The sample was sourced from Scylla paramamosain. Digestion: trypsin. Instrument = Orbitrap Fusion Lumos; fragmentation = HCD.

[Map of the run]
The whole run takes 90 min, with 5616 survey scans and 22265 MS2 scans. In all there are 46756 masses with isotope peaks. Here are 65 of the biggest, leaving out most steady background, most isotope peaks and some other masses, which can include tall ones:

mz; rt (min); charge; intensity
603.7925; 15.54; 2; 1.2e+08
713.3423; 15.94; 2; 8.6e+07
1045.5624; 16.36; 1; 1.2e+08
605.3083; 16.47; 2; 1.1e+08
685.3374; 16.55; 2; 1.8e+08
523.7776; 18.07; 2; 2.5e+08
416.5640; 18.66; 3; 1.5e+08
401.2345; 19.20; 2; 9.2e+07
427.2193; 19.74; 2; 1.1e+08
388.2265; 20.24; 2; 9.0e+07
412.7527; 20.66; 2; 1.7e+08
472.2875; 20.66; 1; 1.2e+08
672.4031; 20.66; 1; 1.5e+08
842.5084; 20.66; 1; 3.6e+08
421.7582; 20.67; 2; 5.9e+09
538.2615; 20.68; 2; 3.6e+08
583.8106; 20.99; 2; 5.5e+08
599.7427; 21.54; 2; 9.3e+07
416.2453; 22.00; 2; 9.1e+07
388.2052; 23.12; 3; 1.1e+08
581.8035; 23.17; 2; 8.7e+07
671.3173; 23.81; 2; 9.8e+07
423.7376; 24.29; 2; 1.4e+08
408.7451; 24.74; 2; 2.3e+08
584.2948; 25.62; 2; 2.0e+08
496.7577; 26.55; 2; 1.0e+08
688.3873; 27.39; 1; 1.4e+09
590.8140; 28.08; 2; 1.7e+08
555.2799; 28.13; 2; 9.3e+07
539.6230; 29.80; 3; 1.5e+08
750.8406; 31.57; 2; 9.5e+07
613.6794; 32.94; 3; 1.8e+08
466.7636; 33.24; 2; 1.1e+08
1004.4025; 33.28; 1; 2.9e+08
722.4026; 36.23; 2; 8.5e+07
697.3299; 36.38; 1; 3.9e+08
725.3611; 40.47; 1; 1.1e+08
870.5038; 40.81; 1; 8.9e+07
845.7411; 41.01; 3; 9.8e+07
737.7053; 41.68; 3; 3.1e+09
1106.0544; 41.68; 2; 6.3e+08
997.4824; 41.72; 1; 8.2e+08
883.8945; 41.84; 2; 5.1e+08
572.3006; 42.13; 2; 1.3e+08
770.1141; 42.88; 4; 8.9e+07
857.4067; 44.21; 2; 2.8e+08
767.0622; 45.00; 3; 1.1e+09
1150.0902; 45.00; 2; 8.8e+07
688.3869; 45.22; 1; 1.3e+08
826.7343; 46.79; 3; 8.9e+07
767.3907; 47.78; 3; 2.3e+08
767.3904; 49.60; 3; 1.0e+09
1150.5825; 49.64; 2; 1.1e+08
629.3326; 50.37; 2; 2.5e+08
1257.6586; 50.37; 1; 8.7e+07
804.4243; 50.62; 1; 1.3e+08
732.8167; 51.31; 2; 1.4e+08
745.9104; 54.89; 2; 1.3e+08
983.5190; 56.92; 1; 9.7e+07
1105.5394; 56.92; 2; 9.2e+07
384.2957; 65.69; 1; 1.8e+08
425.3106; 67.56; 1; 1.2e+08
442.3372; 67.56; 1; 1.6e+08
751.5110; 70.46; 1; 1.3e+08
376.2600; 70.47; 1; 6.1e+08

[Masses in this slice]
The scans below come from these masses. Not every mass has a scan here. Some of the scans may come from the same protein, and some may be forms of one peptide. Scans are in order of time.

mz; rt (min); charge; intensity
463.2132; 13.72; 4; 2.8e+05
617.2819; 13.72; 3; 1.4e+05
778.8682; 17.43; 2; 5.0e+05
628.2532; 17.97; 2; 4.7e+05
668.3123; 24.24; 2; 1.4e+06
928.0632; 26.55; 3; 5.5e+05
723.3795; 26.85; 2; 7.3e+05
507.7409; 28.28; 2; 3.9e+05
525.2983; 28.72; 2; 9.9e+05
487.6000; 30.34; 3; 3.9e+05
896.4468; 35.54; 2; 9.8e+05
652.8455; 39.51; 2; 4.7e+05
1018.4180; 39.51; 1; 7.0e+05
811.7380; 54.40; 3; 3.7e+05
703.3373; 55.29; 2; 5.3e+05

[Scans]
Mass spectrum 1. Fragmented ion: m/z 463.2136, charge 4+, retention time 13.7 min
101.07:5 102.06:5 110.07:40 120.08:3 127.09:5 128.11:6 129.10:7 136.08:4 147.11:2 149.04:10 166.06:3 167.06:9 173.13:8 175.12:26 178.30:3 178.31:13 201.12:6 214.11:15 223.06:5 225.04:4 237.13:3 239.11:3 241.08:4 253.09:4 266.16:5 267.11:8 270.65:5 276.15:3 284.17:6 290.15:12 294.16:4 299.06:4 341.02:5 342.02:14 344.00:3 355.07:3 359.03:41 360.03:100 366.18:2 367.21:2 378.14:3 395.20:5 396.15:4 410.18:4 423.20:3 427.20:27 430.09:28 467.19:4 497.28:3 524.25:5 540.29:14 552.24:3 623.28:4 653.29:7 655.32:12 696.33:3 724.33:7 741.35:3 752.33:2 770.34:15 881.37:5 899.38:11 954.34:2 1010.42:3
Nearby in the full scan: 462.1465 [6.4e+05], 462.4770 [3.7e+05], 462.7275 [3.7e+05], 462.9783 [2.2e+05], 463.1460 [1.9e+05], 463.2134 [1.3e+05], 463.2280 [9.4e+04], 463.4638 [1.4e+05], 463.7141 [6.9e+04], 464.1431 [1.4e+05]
Rank 1: VTGVHEEAQEDDIHDR (confidence 99%)
Protein: RNA-binding protein 8A (O3P69_002093, A0AAW0V6V1)
Fragment matches:
| m/z | ion |
|---|---|
| 175.12 | y1 +R |
| 290.15 | y2 +D |
| 427.20 | y3 +H |
| 214.11 | y3++ |
| 540.29 | y4 +I |
| 270.65 | y4++ |
| 655.32 | y5 +D |
| 770.34 | y6 +D |
| 899.38 | y7 +E |
| 201.12 | b2 +VT |
| 410.18 | y3-NH3 |
| 752.33 | y6-H2O |
| 881.37 | y7-H2O |
| 1010.42 | y8-NH3 |
| 173.13 | a2 |
| 294.16 | internal GVH |
| 366.18 | internal VHE |
| 378.14 | internal HEE-H2O |
| 395.20 | internal TGVH |
| 396.15 | internal HEE |
| 423.20 | internal GVHE |
| 467.19 | internal HEEA |
| 101.07 | Q immonium |
| 102.06 | E immonium |
| 110.07 | H immonium |

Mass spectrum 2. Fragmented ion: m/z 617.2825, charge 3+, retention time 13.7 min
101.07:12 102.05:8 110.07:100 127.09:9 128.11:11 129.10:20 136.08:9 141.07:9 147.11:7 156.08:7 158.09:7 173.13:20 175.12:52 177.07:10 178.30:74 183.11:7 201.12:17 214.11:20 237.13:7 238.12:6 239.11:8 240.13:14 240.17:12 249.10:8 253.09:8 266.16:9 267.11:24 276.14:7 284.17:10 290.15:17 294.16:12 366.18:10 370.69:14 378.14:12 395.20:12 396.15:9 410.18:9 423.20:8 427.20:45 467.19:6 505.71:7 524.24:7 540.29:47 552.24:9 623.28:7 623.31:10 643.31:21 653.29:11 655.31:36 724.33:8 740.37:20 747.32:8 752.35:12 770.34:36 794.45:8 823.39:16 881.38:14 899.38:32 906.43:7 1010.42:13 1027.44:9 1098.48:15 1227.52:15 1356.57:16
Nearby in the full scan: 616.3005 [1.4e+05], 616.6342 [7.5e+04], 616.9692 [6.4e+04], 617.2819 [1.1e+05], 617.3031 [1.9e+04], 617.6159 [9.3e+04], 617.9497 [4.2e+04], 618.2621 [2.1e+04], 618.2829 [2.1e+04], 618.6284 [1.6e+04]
Same neutral mass as scan 1, in a different charge state and at about the same time. Shared peaks include that scan's y1, y2, y3, y3++, y4, y5, y6 and y7.
Rank 1: VTGVHEEAQEDDIHDR (confidence 99%)
Protein: RNA-binding protein 8A (O3P69_002093, A0AAW0V6V1)
Fragment matches:
| m/z | ion |
|---|---|
| 175.12 | y1 +R |
| 290.15 | y2 +D |
| 427.20 | y3 +H |
| 214.11 | y3++ |
| 540.29 | y4 +I |
| 655.31 | y5 +D |
| 770.34 | y6 +D |
| 899.38 | y7 +E |
| 1027.44 | y8 +Q |
| 1098.48 | y9 +A |
| 1227.52 | y10 +E |
| 1356.57 | y11 +E |
| 747.32 | y12++ +H |
| 201.12 | b2 +VT |
| 623.31 | b6 |
| 752.35 | b7 +E |
| 823.39 | b8 +A |
| 158.09 | y1-NH3 |
| 410.18 | y3-NH3 |
| 881.38 | y7-H2O |
| 1010.42 | y8-NH3 |
| 505.71 | y8-NH3++ |
| 183.11 | b2-H2O |
| 240.13 | b3-H2O |
| 173.13 | a2 |
| 237.13 | internal VH |
| 239.11 | internal HE-CO |
| 249.10 | internal HE-H2O |
| 253.09 | internal HD |
| 267.11 | internal HE |
| 294.16 | internal GVH |
| 366.18 | internal VHE |
| 378.14 | internal HEE-H2O |
| 395.20 | internal TGVH |
| 396.15 | internal HEE |
| 423.20 | internal GVHE |
| 467.19 | internal HEEA |
| 101.07 | Q immonium |
| 102.05 | E immonium |
| 110.07 | H immonium |

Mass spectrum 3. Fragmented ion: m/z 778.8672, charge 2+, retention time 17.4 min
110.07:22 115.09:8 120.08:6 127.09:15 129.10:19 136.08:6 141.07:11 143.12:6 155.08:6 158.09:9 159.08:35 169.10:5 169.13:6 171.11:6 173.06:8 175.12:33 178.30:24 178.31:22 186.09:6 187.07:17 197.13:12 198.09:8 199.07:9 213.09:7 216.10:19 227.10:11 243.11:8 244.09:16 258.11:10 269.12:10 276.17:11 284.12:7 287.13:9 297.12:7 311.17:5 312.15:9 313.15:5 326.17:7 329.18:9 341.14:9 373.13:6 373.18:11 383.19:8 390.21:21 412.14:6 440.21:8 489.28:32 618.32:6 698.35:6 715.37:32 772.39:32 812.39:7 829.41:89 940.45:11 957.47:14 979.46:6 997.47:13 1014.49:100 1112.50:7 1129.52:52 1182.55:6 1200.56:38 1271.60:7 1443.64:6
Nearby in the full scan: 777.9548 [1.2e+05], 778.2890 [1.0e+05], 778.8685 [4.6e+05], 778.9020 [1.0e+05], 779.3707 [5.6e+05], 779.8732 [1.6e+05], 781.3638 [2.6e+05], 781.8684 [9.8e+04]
Rank 1: LGN(deam)AADGQGGPEVNTR (confidence 98%)
Protein: WAP domain-containing protein (O3P69_010673, A0AAW0THI6)
Fragment matches:
| m/z | ion |
|---|---|
| 175.12 | y1 +R |
| 276.17 | y2 +T |
| 390.21 | y3 +N |
| 489.28 | y4 +V |
| 618.32 | y5 +E |
| 715.37 | y6 +P |
| 772.39 | y7 +G |
| 829.41 | y8 +G |
| 957.47 | y9 +Q |
| 1014.49 | y10 +G |
| 1129.52 | y11 +D |
| 1200.56 | y12 +A |
| 1271.60 | y13 +A |
| 1443.64 | y15 +GN(deam) |
| 171.11 | b2 +LG |
| 158.09 | y1-NH3 |
| 373.18 | y3-NH3 |
| 698.35 | y6-NH3 |
| 812.39 | y8-NH3 |
| 940.45 | y9-NH3 |
| 997.47 | y10-NH3 |
| 1112.50 | y11-NH3 |
| 1182.55 | y12-H2O |
| 143.12 | a2 |
| 127.09 | internal GP-CO |
| 155.08 | internal GP |
| 159.08 | internal N(deam)A-CO |
| 173.06 | internal GN(deam) |
| 186.09 | internal GQ |
| 187.07 | internal N(deam)A |
| 198.09 | internal NT-H2O |
| 216.10 | internal NT |
| 227.10 | internal PE |
| 243.11 | internal GQG |
| 244.09 | internal GN(deam)A |
| 258.11 | internal N(deam)AA |
| 284.12 | internal GPE |
| 326.17 | internal PEV |
| 341.14 | internal GGPE |
| 373.13 | internal N(deam)AAD |
| 383.19 | internal GPEV |
| 440.21 | internal PEVN |

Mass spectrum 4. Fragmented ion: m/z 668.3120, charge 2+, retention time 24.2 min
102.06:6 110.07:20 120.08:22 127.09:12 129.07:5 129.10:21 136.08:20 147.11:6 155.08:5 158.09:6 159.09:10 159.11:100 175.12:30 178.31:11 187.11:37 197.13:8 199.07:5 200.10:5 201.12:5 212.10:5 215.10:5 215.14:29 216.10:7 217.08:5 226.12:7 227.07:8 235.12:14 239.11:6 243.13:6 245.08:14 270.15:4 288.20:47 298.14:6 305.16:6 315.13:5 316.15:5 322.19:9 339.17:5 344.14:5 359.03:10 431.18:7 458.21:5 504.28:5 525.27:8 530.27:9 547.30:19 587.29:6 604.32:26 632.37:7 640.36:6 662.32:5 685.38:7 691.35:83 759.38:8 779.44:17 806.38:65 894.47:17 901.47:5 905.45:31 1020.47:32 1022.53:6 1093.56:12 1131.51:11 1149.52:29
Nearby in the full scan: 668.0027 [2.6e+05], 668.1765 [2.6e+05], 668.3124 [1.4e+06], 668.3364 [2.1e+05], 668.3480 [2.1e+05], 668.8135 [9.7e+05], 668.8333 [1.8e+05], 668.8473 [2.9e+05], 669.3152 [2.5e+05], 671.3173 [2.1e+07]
Rank 1: SVEDVDSGPGAFR (confidence 99%)
Protein: Large ribosomal subunit protein uL18 (O3P69_003432, A0AAW0UGN9)
Fragment matches:
| m/z | ion |
|---|---|
| 175.12 | y1 +R |
| 322.19 | y2 +F |
| 547.30 | y5 +PGA |
| 604.32 | y6 +G |
| 691.35 | y7 +S |
| 806.38 | y8 +D |
| 905.45 | y9 +V |
| 1020.47 | y10 +D |
| 1149.52 | y11 +E |
| 187.11 | b2 +SV |
| 316.15 | b3 +E |
| 431.18 | b4 +D |
| 158.09 | y1-NH3 |
| 305.16 | y2-NH3 |
| 530.27 | y5-NH3 |
| 587.29 | y6-NH3 |
| 1131.51 | y11-H2O |
| 298.14 | b3-H2O |
| 159.11 | a2 |
| 127.09 | internal GP-CO |
| 129.07 | internal GA |
| 155.08 | internal GP |
| 212.10 | internal GPG |
| 215.10 | internal DV |
| 217.08 | internal ED-CO |
| 226.12 | internal PGA |
| 227.07 | internal ED-H2O |
| 245.08 | internal ED |
| 344.14 | internal VED |
| 102.06 | E immonium |
| 120.08 | F immonium |

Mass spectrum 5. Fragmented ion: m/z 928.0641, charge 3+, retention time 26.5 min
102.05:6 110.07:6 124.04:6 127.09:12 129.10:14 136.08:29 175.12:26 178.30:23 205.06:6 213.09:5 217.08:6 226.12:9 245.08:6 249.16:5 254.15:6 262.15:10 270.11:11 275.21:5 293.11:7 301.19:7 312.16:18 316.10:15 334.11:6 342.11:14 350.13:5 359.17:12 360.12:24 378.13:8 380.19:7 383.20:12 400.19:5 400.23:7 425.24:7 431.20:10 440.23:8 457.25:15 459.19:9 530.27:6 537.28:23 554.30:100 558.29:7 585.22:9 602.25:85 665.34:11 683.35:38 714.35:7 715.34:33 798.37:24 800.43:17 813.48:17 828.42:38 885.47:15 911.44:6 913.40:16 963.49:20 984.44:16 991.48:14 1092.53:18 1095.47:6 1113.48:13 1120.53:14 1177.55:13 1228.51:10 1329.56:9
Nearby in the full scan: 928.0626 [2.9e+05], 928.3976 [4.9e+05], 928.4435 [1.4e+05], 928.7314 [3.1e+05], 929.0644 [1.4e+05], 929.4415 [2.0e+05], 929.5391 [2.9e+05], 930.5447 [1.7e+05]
Rank 1: SDRQDILYEGM(ox)ETDEADDEPGPQR (confidence 99%)
Protein: RNA-binding protein 8A (O3P69_002093, A0AAW0V6V1)
Fragment matches:
| m/z | ion |
|---|---|
| 175.12 | y1 +R |
| 400.23 | y3 +PQ |
| 457.25 | y4 +G |
| 554.30 | y5 +P |
| 683.35 | y6 +E |
| 798.37 | y7 +D |
| 913.40 | y8 +D |
| 984.44 | y9 +A |
| 1113.48 | y10 +E |
| 1228.51 | y11 +D |
| 1329.56 | y12 +T |
| 359.17 | b3 +SDR |
| 602.25 | b5 +QD |
| 715.34 | b6 +I |
| 828.42 | b7 +L |
| 991.48 | b8 +Y |
| 1120.53 | b9 +E |
| 1177.55 | b10 +G |
| 383.20 | y3-NH3 |
| 440.23 | y4-NH3 |
| 537.28 | y5-NH3 |
| 665.34 | y6-H2O |
| 1095.47 | y10-H2O |
| 585.22 | b5-NH3 |
| 293.11 | b5-NH3++ |
| 800.43 | a7 |
| 963.49 | a8 |
| 1092.53 | a9 |
| 205.06 | internal GM(ox) |
| 217.08 | internal TD |
| 226.12 | internal PQ |
| 245.08 | internal DE |
| 316.10 | internal EGM(ox)-H2O |
| 334.11 | internal EGM(ox) |
| 350.13 | internal YEG |
| 360.12 | internal M(ox)ET-H2O |
| 378.13 | internal M(ox)ET |
| 380.19 | internal PGPQ |
| 400.19 | internal DRQ |
| 102.05 | E immonium |
| 136.08 | Y immonium |

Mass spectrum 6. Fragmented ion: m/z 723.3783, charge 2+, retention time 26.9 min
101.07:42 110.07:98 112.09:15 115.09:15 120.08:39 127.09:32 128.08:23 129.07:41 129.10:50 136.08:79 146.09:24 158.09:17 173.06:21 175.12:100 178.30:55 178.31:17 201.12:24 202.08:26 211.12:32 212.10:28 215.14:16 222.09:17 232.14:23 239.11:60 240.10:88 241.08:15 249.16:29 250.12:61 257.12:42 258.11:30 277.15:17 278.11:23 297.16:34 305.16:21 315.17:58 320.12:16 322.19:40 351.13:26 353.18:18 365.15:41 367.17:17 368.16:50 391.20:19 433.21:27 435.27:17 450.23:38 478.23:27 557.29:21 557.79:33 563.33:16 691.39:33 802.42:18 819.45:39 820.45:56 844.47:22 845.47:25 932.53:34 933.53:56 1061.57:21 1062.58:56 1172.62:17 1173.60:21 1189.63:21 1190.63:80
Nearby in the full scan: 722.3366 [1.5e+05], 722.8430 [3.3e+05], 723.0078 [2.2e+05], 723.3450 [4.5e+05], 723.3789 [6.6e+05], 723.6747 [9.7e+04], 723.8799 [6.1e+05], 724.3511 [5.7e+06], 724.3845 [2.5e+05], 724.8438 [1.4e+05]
Rank 1: QQQELQQQIFR (confidence 99%)
Protein: Uncharacterized protein (O3P69_001289, A0AAW0UQB6)
Fragment matches:
| m/z | ion |
|---|---|
| 175.12 | y1 +R |
| 322.19 | y2 +F |
| 435.27 | y3 +I |
| 563.33 | y4 +Q |
| 691.39 | y5 +Q |
| 819.45 | y6 +Q |
| 932.53 | y7 +L |
| 1061.57 | y8 +E |
| 1189.63 | y9 +Q |
| 257.12 | b2 +QQ |
| 158.09 | y1-NH3 |
| 305.16 | y2-NH3 |
| 802.42 | y6-NH3 |
| 239.11 | b2-H2O |
| 240.10 | b2-NH3 |
| 367.17 | b3-H2O |
| 368.16 | b3-NH3 |
| 101.07 | a1 |
| 112.09 | R-NH3 immonium |
| 120.08 | F immonium |

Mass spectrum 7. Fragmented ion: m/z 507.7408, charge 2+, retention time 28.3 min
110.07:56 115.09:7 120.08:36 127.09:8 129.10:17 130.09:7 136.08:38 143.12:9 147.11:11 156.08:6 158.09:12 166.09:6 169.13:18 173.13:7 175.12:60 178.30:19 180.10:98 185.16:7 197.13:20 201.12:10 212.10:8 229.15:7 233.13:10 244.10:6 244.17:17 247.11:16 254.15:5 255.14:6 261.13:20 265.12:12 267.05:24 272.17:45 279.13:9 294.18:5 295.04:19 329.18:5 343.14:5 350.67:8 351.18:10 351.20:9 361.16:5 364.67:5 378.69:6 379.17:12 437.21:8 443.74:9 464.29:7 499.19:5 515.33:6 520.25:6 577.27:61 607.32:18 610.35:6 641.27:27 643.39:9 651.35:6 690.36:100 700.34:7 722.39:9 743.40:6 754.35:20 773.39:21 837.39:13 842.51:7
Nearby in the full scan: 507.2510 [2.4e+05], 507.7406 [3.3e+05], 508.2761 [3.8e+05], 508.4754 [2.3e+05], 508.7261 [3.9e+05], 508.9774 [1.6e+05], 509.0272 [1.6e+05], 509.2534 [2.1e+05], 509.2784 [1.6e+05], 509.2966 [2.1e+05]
Rank 1: LM(ox)IGM(ox)FDR (confidence 99%)
Protein: EF-hand domain-containing protein (O3P69_008173, A0AAW0T1H8)
Fragment matches:
| m/z | ion |
|---|---|
| 175.12 | y1 +R |
| 437.21 | y3 +FD |
| 641.27 | y5 +GM(ox) |
| 754.35 | y6 +I |
| 261.13 | b2 +LM(ox) |
| 158.09 | y1-NH3 |
| 520.25 | y4-CH4SO |
| 577.27 | y5-CH4SO |
| 690.36 | y6-CH4SO |
| 837.39 | y7-CH4SO |
| 197.13 | b2-CH4SO |
| 233.13 | a2 |
| 120.08 | F immonium |

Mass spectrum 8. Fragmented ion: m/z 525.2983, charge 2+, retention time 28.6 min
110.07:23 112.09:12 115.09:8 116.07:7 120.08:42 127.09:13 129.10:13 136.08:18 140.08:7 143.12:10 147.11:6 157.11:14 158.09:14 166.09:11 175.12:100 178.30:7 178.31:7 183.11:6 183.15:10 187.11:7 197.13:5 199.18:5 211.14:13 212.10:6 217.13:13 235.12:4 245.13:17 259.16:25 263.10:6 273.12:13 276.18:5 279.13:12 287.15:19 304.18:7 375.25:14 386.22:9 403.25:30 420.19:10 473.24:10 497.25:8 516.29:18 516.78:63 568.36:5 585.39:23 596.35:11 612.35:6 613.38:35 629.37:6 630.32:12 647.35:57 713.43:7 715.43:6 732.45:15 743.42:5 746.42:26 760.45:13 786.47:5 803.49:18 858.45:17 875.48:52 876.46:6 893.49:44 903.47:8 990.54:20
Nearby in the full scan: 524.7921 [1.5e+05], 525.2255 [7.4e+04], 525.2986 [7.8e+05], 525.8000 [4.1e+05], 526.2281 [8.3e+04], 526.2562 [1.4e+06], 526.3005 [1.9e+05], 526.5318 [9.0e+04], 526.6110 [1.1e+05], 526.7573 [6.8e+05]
Rank 1: RFVPLFDR (confidence 99%)
Protein: 10 kDa heat shock protein, mitochondrial (D2DSH6)
Fragment matches:
| m/z | ion |
|---|---|
| 175.12 | y1 +R |
| 647.35 | y5 |
| 746.42 | y6 +V |
| 893.49 | y7 +F |
| 304.18 | b2 +RF |
| 403.25 | b3 +V |
| 613.38 | b5 +PL |
| 760.45 | b6 +F |
| 875.48 | b7 +D |
| 157.11 | y1-H2O |
| 158.09 | y1-NH3 |
| 273.12 | y2-NH3 |
| 420.19 | y3-NH3 |
| 630.32 | y5-NH3 |
| 876.46 | y7-NH3 |
| 287.15 | b2-NH3 |
| 386.22 | b3-NH3 |
| 596.35 | b5-NH3 |
| 743.42 | b6-NH3 |
| 858.45 | b7-NH3 |
| 276.18 | a2 |
| 375.25 | a3 |
| 585.39 | a5 |
| 732.45 | a6 |
| 516.78 | prec-NH3++ |
| 183.15 | internal PL-CO |
| 197.13 | internal VP |
| 211.14 | internal PL |
| 263.10 | internal FD |
| 473.24 | internal PLFD |
| 112.09 | R-NH3 immonium |
| 120.08 | F immonium |

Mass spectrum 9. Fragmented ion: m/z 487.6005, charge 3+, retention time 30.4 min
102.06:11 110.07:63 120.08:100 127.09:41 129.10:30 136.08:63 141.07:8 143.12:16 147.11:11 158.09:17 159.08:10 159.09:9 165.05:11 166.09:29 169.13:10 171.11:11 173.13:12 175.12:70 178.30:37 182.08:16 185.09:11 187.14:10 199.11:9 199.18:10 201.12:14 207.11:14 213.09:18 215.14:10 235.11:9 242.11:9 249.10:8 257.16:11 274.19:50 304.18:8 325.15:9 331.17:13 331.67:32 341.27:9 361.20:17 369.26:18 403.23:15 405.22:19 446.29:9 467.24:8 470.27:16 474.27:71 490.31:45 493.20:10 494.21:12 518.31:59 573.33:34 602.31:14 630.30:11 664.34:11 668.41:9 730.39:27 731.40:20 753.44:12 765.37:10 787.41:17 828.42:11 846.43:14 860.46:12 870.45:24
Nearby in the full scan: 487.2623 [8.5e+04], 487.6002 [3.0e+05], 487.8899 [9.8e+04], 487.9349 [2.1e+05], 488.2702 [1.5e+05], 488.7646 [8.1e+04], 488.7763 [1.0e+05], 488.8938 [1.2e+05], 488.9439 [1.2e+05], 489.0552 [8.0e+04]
Rank 1: RFTLPDGTVAEVR (confidence 99%)
Protein: Uncharacterized protein (O3P69_013910, A0AAW0SS51)
Fragment matches:
| m/z | ion |
|---|---|
| 175.12 | y1 +R |
| 274.19 | y2 +V |
| 403.23 | y3 +E |
| 474.27 | y4 +A |
| 573.33 | y5 +V |
| 731.40 | y7 +GT |
| 846.43 | y8 +D |
| 304.18 | b2 +RF |
| 405.22 | b3 +T |
| 518.31 | b4 +L |
| 730.39 | b6 +PD |
| 787.41 | b7 +G |
| 158.09 | y1-NH3 |
| 257.16 | y2-NH3 |
| 828.42 | y8-H2O |
| 870.45 | b8-H2O |
| 490.31 | a4 |
| 141.07 | internal GT-H2O |
| 143.12 | internal VA-CO |
| 159.08 | internal GT |
| 171.11 | internal VA |
| 173.13 | internal TV-CO |
| 185.09 | internal PD-CO |
| 187.14 | internal TL-CO |
| 201.12 | internal TV |
| 213.09 | internal PD |
| 215.14 | internal TL |
| 102.06 | E immonium |
| 120.08 | F immonium |

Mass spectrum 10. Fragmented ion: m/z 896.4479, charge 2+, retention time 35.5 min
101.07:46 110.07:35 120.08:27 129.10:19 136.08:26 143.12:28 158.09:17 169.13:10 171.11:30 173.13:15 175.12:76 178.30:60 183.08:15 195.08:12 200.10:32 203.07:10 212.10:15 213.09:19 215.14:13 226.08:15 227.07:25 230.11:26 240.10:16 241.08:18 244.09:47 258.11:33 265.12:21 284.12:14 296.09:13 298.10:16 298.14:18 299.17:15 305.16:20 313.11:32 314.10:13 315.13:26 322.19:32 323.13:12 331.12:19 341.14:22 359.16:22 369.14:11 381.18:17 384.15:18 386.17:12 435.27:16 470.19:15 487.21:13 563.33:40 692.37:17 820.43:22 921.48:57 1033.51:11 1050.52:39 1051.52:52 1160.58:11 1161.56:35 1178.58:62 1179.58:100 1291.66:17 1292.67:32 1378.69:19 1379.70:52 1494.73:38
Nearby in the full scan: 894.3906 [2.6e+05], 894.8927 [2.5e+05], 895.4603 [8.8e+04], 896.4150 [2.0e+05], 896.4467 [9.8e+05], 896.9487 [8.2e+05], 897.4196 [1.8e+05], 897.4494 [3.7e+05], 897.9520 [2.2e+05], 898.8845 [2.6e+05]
Rank 1: VAQDSIQETQEQIFR (confidence 99%)
Protein: Uncharacterized protein (O3P69_001289, A0AAW0UQB6)
Fragment matches:
| m/z | ion |
|---|---|
| 175.12 | y1 +R |
| 322.19 | y2 +F |
| 435.27 | y3 +I |
| 563.33 | y4 +Q |
| 692.37 | y5 +E |
| 820.43 | y6 +Q |
| 921.48 | y7 +T |
| 1050.52 | y8 +E |
| 1178.58 | y9 +Q |
| 1291.66 | y10 +I |
| 1378.69 | y11 +S |
| 171.11 | b2 +VA |
| 299.17 | b3 +Q |
| 158.09 | y1-NH3 |
| 305.16 | y2-NH3 |
| 1160.58 | y9-H2O |
| 1161.56 | y9-NH3 |
| 143.12 | a2 |
| 313.11 | internal QDS-H2O |
| 315.13 | internal AQD |
| 331.12 | internal QDS |
| 341.14 | internal QET-H2O |
| 359.16 | internal QET |
| 386.17 | internal QEQ |
| 487.21 | internal QETQ |
| 101.07 | Q immonium |
| 120.08 | F immonium |

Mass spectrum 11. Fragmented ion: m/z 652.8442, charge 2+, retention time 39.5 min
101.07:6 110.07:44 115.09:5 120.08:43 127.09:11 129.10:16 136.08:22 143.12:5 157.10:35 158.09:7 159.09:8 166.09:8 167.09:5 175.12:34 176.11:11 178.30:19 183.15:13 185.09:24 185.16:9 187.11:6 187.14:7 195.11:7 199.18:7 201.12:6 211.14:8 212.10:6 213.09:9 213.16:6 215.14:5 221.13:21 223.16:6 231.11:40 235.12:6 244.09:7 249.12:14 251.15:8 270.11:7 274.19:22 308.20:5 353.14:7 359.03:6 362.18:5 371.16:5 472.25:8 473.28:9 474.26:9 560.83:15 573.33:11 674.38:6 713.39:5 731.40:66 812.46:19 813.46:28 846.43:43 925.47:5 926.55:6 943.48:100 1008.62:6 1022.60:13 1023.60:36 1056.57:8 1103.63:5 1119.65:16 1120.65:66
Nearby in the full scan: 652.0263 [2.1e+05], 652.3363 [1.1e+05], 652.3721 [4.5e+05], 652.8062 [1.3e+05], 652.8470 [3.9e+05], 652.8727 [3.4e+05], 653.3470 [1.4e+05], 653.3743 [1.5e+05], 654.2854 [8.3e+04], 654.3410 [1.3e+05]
Compared with scan 9, the neutral mass is about 156.11 Da lighter. Recurring here: scan 9's y1, y2, y4, y5, y7 and y8. Shifted by that mass: scan 9's b3 to 249.12 (b2 here).
Rank 1: FTLPDGTVAEVR (confidence 99%)
Protein: Uncharacterized protein (O3P69_013910, A0AAW0SS51)
Fragment matches:
| m/z | ion |
|---|---|
| 175.12 | y1 +R |
| 274.19 | y2 +V |
| 474.26 | y4 +AE |
| 573.33 | y5 +V |
| 674.38 | y6 +T |
| 731.40 | y7 +G |
| 846.43 | y8 +D |
| 943.48 | y9 +P |
| 472.25 | y9++ |
| 1056.57 | y10 +L |
| 249.12 | b2 +FT |
| 158.09 | y1-NH3 |
| 713.39 | y7-H2O |
| 925.47 | y9-H2O |
| 231.11 | b2-H2O |
| 221.13 | a2 |
| 183.15 | internal LP-CO |
| 185.09 | internal PD-CO |
| 187.14 | internal TL-CO |
| 201.12 | internal TV |
| 211.14 | internal LP |
| 213.09 | internal PD |
| 215.14 | internal TL |
| 270.11 | internal PDG |
| 371.16 | internal PDGT |
| 120.08 | F immonium |

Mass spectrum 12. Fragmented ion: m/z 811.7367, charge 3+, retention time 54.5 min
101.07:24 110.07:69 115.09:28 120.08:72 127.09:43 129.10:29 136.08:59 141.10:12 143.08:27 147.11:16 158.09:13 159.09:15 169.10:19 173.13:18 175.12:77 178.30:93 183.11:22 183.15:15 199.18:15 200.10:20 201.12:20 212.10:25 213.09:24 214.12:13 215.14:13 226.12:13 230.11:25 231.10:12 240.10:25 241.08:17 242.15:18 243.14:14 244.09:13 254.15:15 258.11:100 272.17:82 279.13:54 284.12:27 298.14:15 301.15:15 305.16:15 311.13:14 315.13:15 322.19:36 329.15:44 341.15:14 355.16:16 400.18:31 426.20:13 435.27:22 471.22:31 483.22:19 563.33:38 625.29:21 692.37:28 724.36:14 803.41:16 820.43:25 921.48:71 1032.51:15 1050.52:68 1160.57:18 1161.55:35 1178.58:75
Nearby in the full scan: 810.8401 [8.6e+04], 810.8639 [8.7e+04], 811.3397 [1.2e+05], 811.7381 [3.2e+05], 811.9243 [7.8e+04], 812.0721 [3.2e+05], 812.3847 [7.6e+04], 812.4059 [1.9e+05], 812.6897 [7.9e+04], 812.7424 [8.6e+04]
Rank 1: not identified

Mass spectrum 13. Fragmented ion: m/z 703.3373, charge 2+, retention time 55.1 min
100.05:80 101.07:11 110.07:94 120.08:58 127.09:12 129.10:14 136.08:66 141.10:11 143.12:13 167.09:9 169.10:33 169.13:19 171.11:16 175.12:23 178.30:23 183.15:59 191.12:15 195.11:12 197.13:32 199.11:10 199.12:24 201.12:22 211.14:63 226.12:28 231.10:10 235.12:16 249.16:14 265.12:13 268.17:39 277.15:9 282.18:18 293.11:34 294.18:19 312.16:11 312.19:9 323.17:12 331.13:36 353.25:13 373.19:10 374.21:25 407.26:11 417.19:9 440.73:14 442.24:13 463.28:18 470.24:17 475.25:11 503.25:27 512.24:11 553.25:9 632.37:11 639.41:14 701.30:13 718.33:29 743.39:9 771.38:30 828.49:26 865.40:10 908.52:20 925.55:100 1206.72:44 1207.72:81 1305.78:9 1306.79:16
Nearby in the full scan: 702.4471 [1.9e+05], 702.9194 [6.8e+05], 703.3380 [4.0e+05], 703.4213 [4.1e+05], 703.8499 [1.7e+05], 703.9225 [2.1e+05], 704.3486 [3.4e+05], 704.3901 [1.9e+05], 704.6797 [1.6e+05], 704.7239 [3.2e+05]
Rank 1: AFPPQFPFGHNF (confidence 60%)
Protein: Uncharacterized protein (O3P69_001289, A0AAW0UQB6), if the peptide is right
Fragment matches:
| m/z | ion |
|---|---|
| 417.19 | y3 +HNF |
| 718.33 | y6 +PFG |
| 865.40 | y7 +F |
| 701.30 | y6-NH3 |
| 191.12 | a2 |
| 101.07 | Q immonium |
| 110.07 | H immonium |
| 120.08 | F immonium |

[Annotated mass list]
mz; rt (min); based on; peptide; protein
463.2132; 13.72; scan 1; VTGVHEEAQEDDIHDR; RNA-binding protein 8A (A0AAW0V6V1)
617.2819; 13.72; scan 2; VTGVHEEAQEDDIHDR; RNA-binding protein 8A (A0AAW0V6V1)
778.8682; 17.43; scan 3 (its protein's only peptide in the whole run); LGN(deam)AADGQGGPEVNTR; WAP domain-containing protein (A0AAW0THI6) (rests on one peptide)
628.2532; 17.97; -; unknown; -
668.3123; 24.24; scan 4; SVEDVDSGPGAFR; Large ribosomal subunit protein uL18 (A0AAW0UGN9)
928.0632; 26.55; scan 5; SDRQDILYEGM(ox)ETDEADDEPGPQR; RNA-binding protein 8A (A0AAW0V6V1)
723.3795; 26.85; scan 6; QQQELQQQIFR; Uncharacterized protein (A0AAW0UQB6)
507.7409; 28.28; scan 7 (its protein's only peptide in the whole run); LM(ox)IGM(ox)FDR; EF-hand domain-containing protein (A0AAW0T1H8) (rests on one peptide)
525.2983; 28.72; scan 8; RFVPLFDR; 10 kDa heat shock protein, mitochondrial (D2DSH6)
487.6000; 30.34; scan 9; RFTLPDGTVAEVR; Uncharacterized protein (A0AAW0SS51)
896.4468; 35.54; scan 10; VAQDSIQETQEQIFR; Uncharacterized protein (A0AAW0UQB6)
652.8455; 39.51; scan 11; FTLPDGTVAEVR; Uncharacterized protein (A0AAW0SS51)
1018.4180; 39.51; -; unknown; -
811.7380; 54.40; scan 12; unknown; -
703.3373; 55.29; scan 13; AFPPQFPFGHNF (uncertain); Uncharacterized protein (A0AAW0UQB6), if the peptide is right

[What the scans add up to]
- Scans 1, 2 and 5: 2 peptides of RNA-binding protein 8A (O3P69_002093, A0AAW0V6V1). These scans cover residues 44-67 and 76-91 of its 163 residues.
- Scans 6 and 10: 2 peptides of Uncharacterized protein (O3P69_001289, A0AAW0UQB6). These scans cover residues 113-138 of its 165 residues. Scan 13 may belong here too.
- Scans 9 and 11: 2 peptides of Uncharacterized protein (O3P69_013910, A0AAW0SS51). These scans cover residues 77-89 of its 132 residues.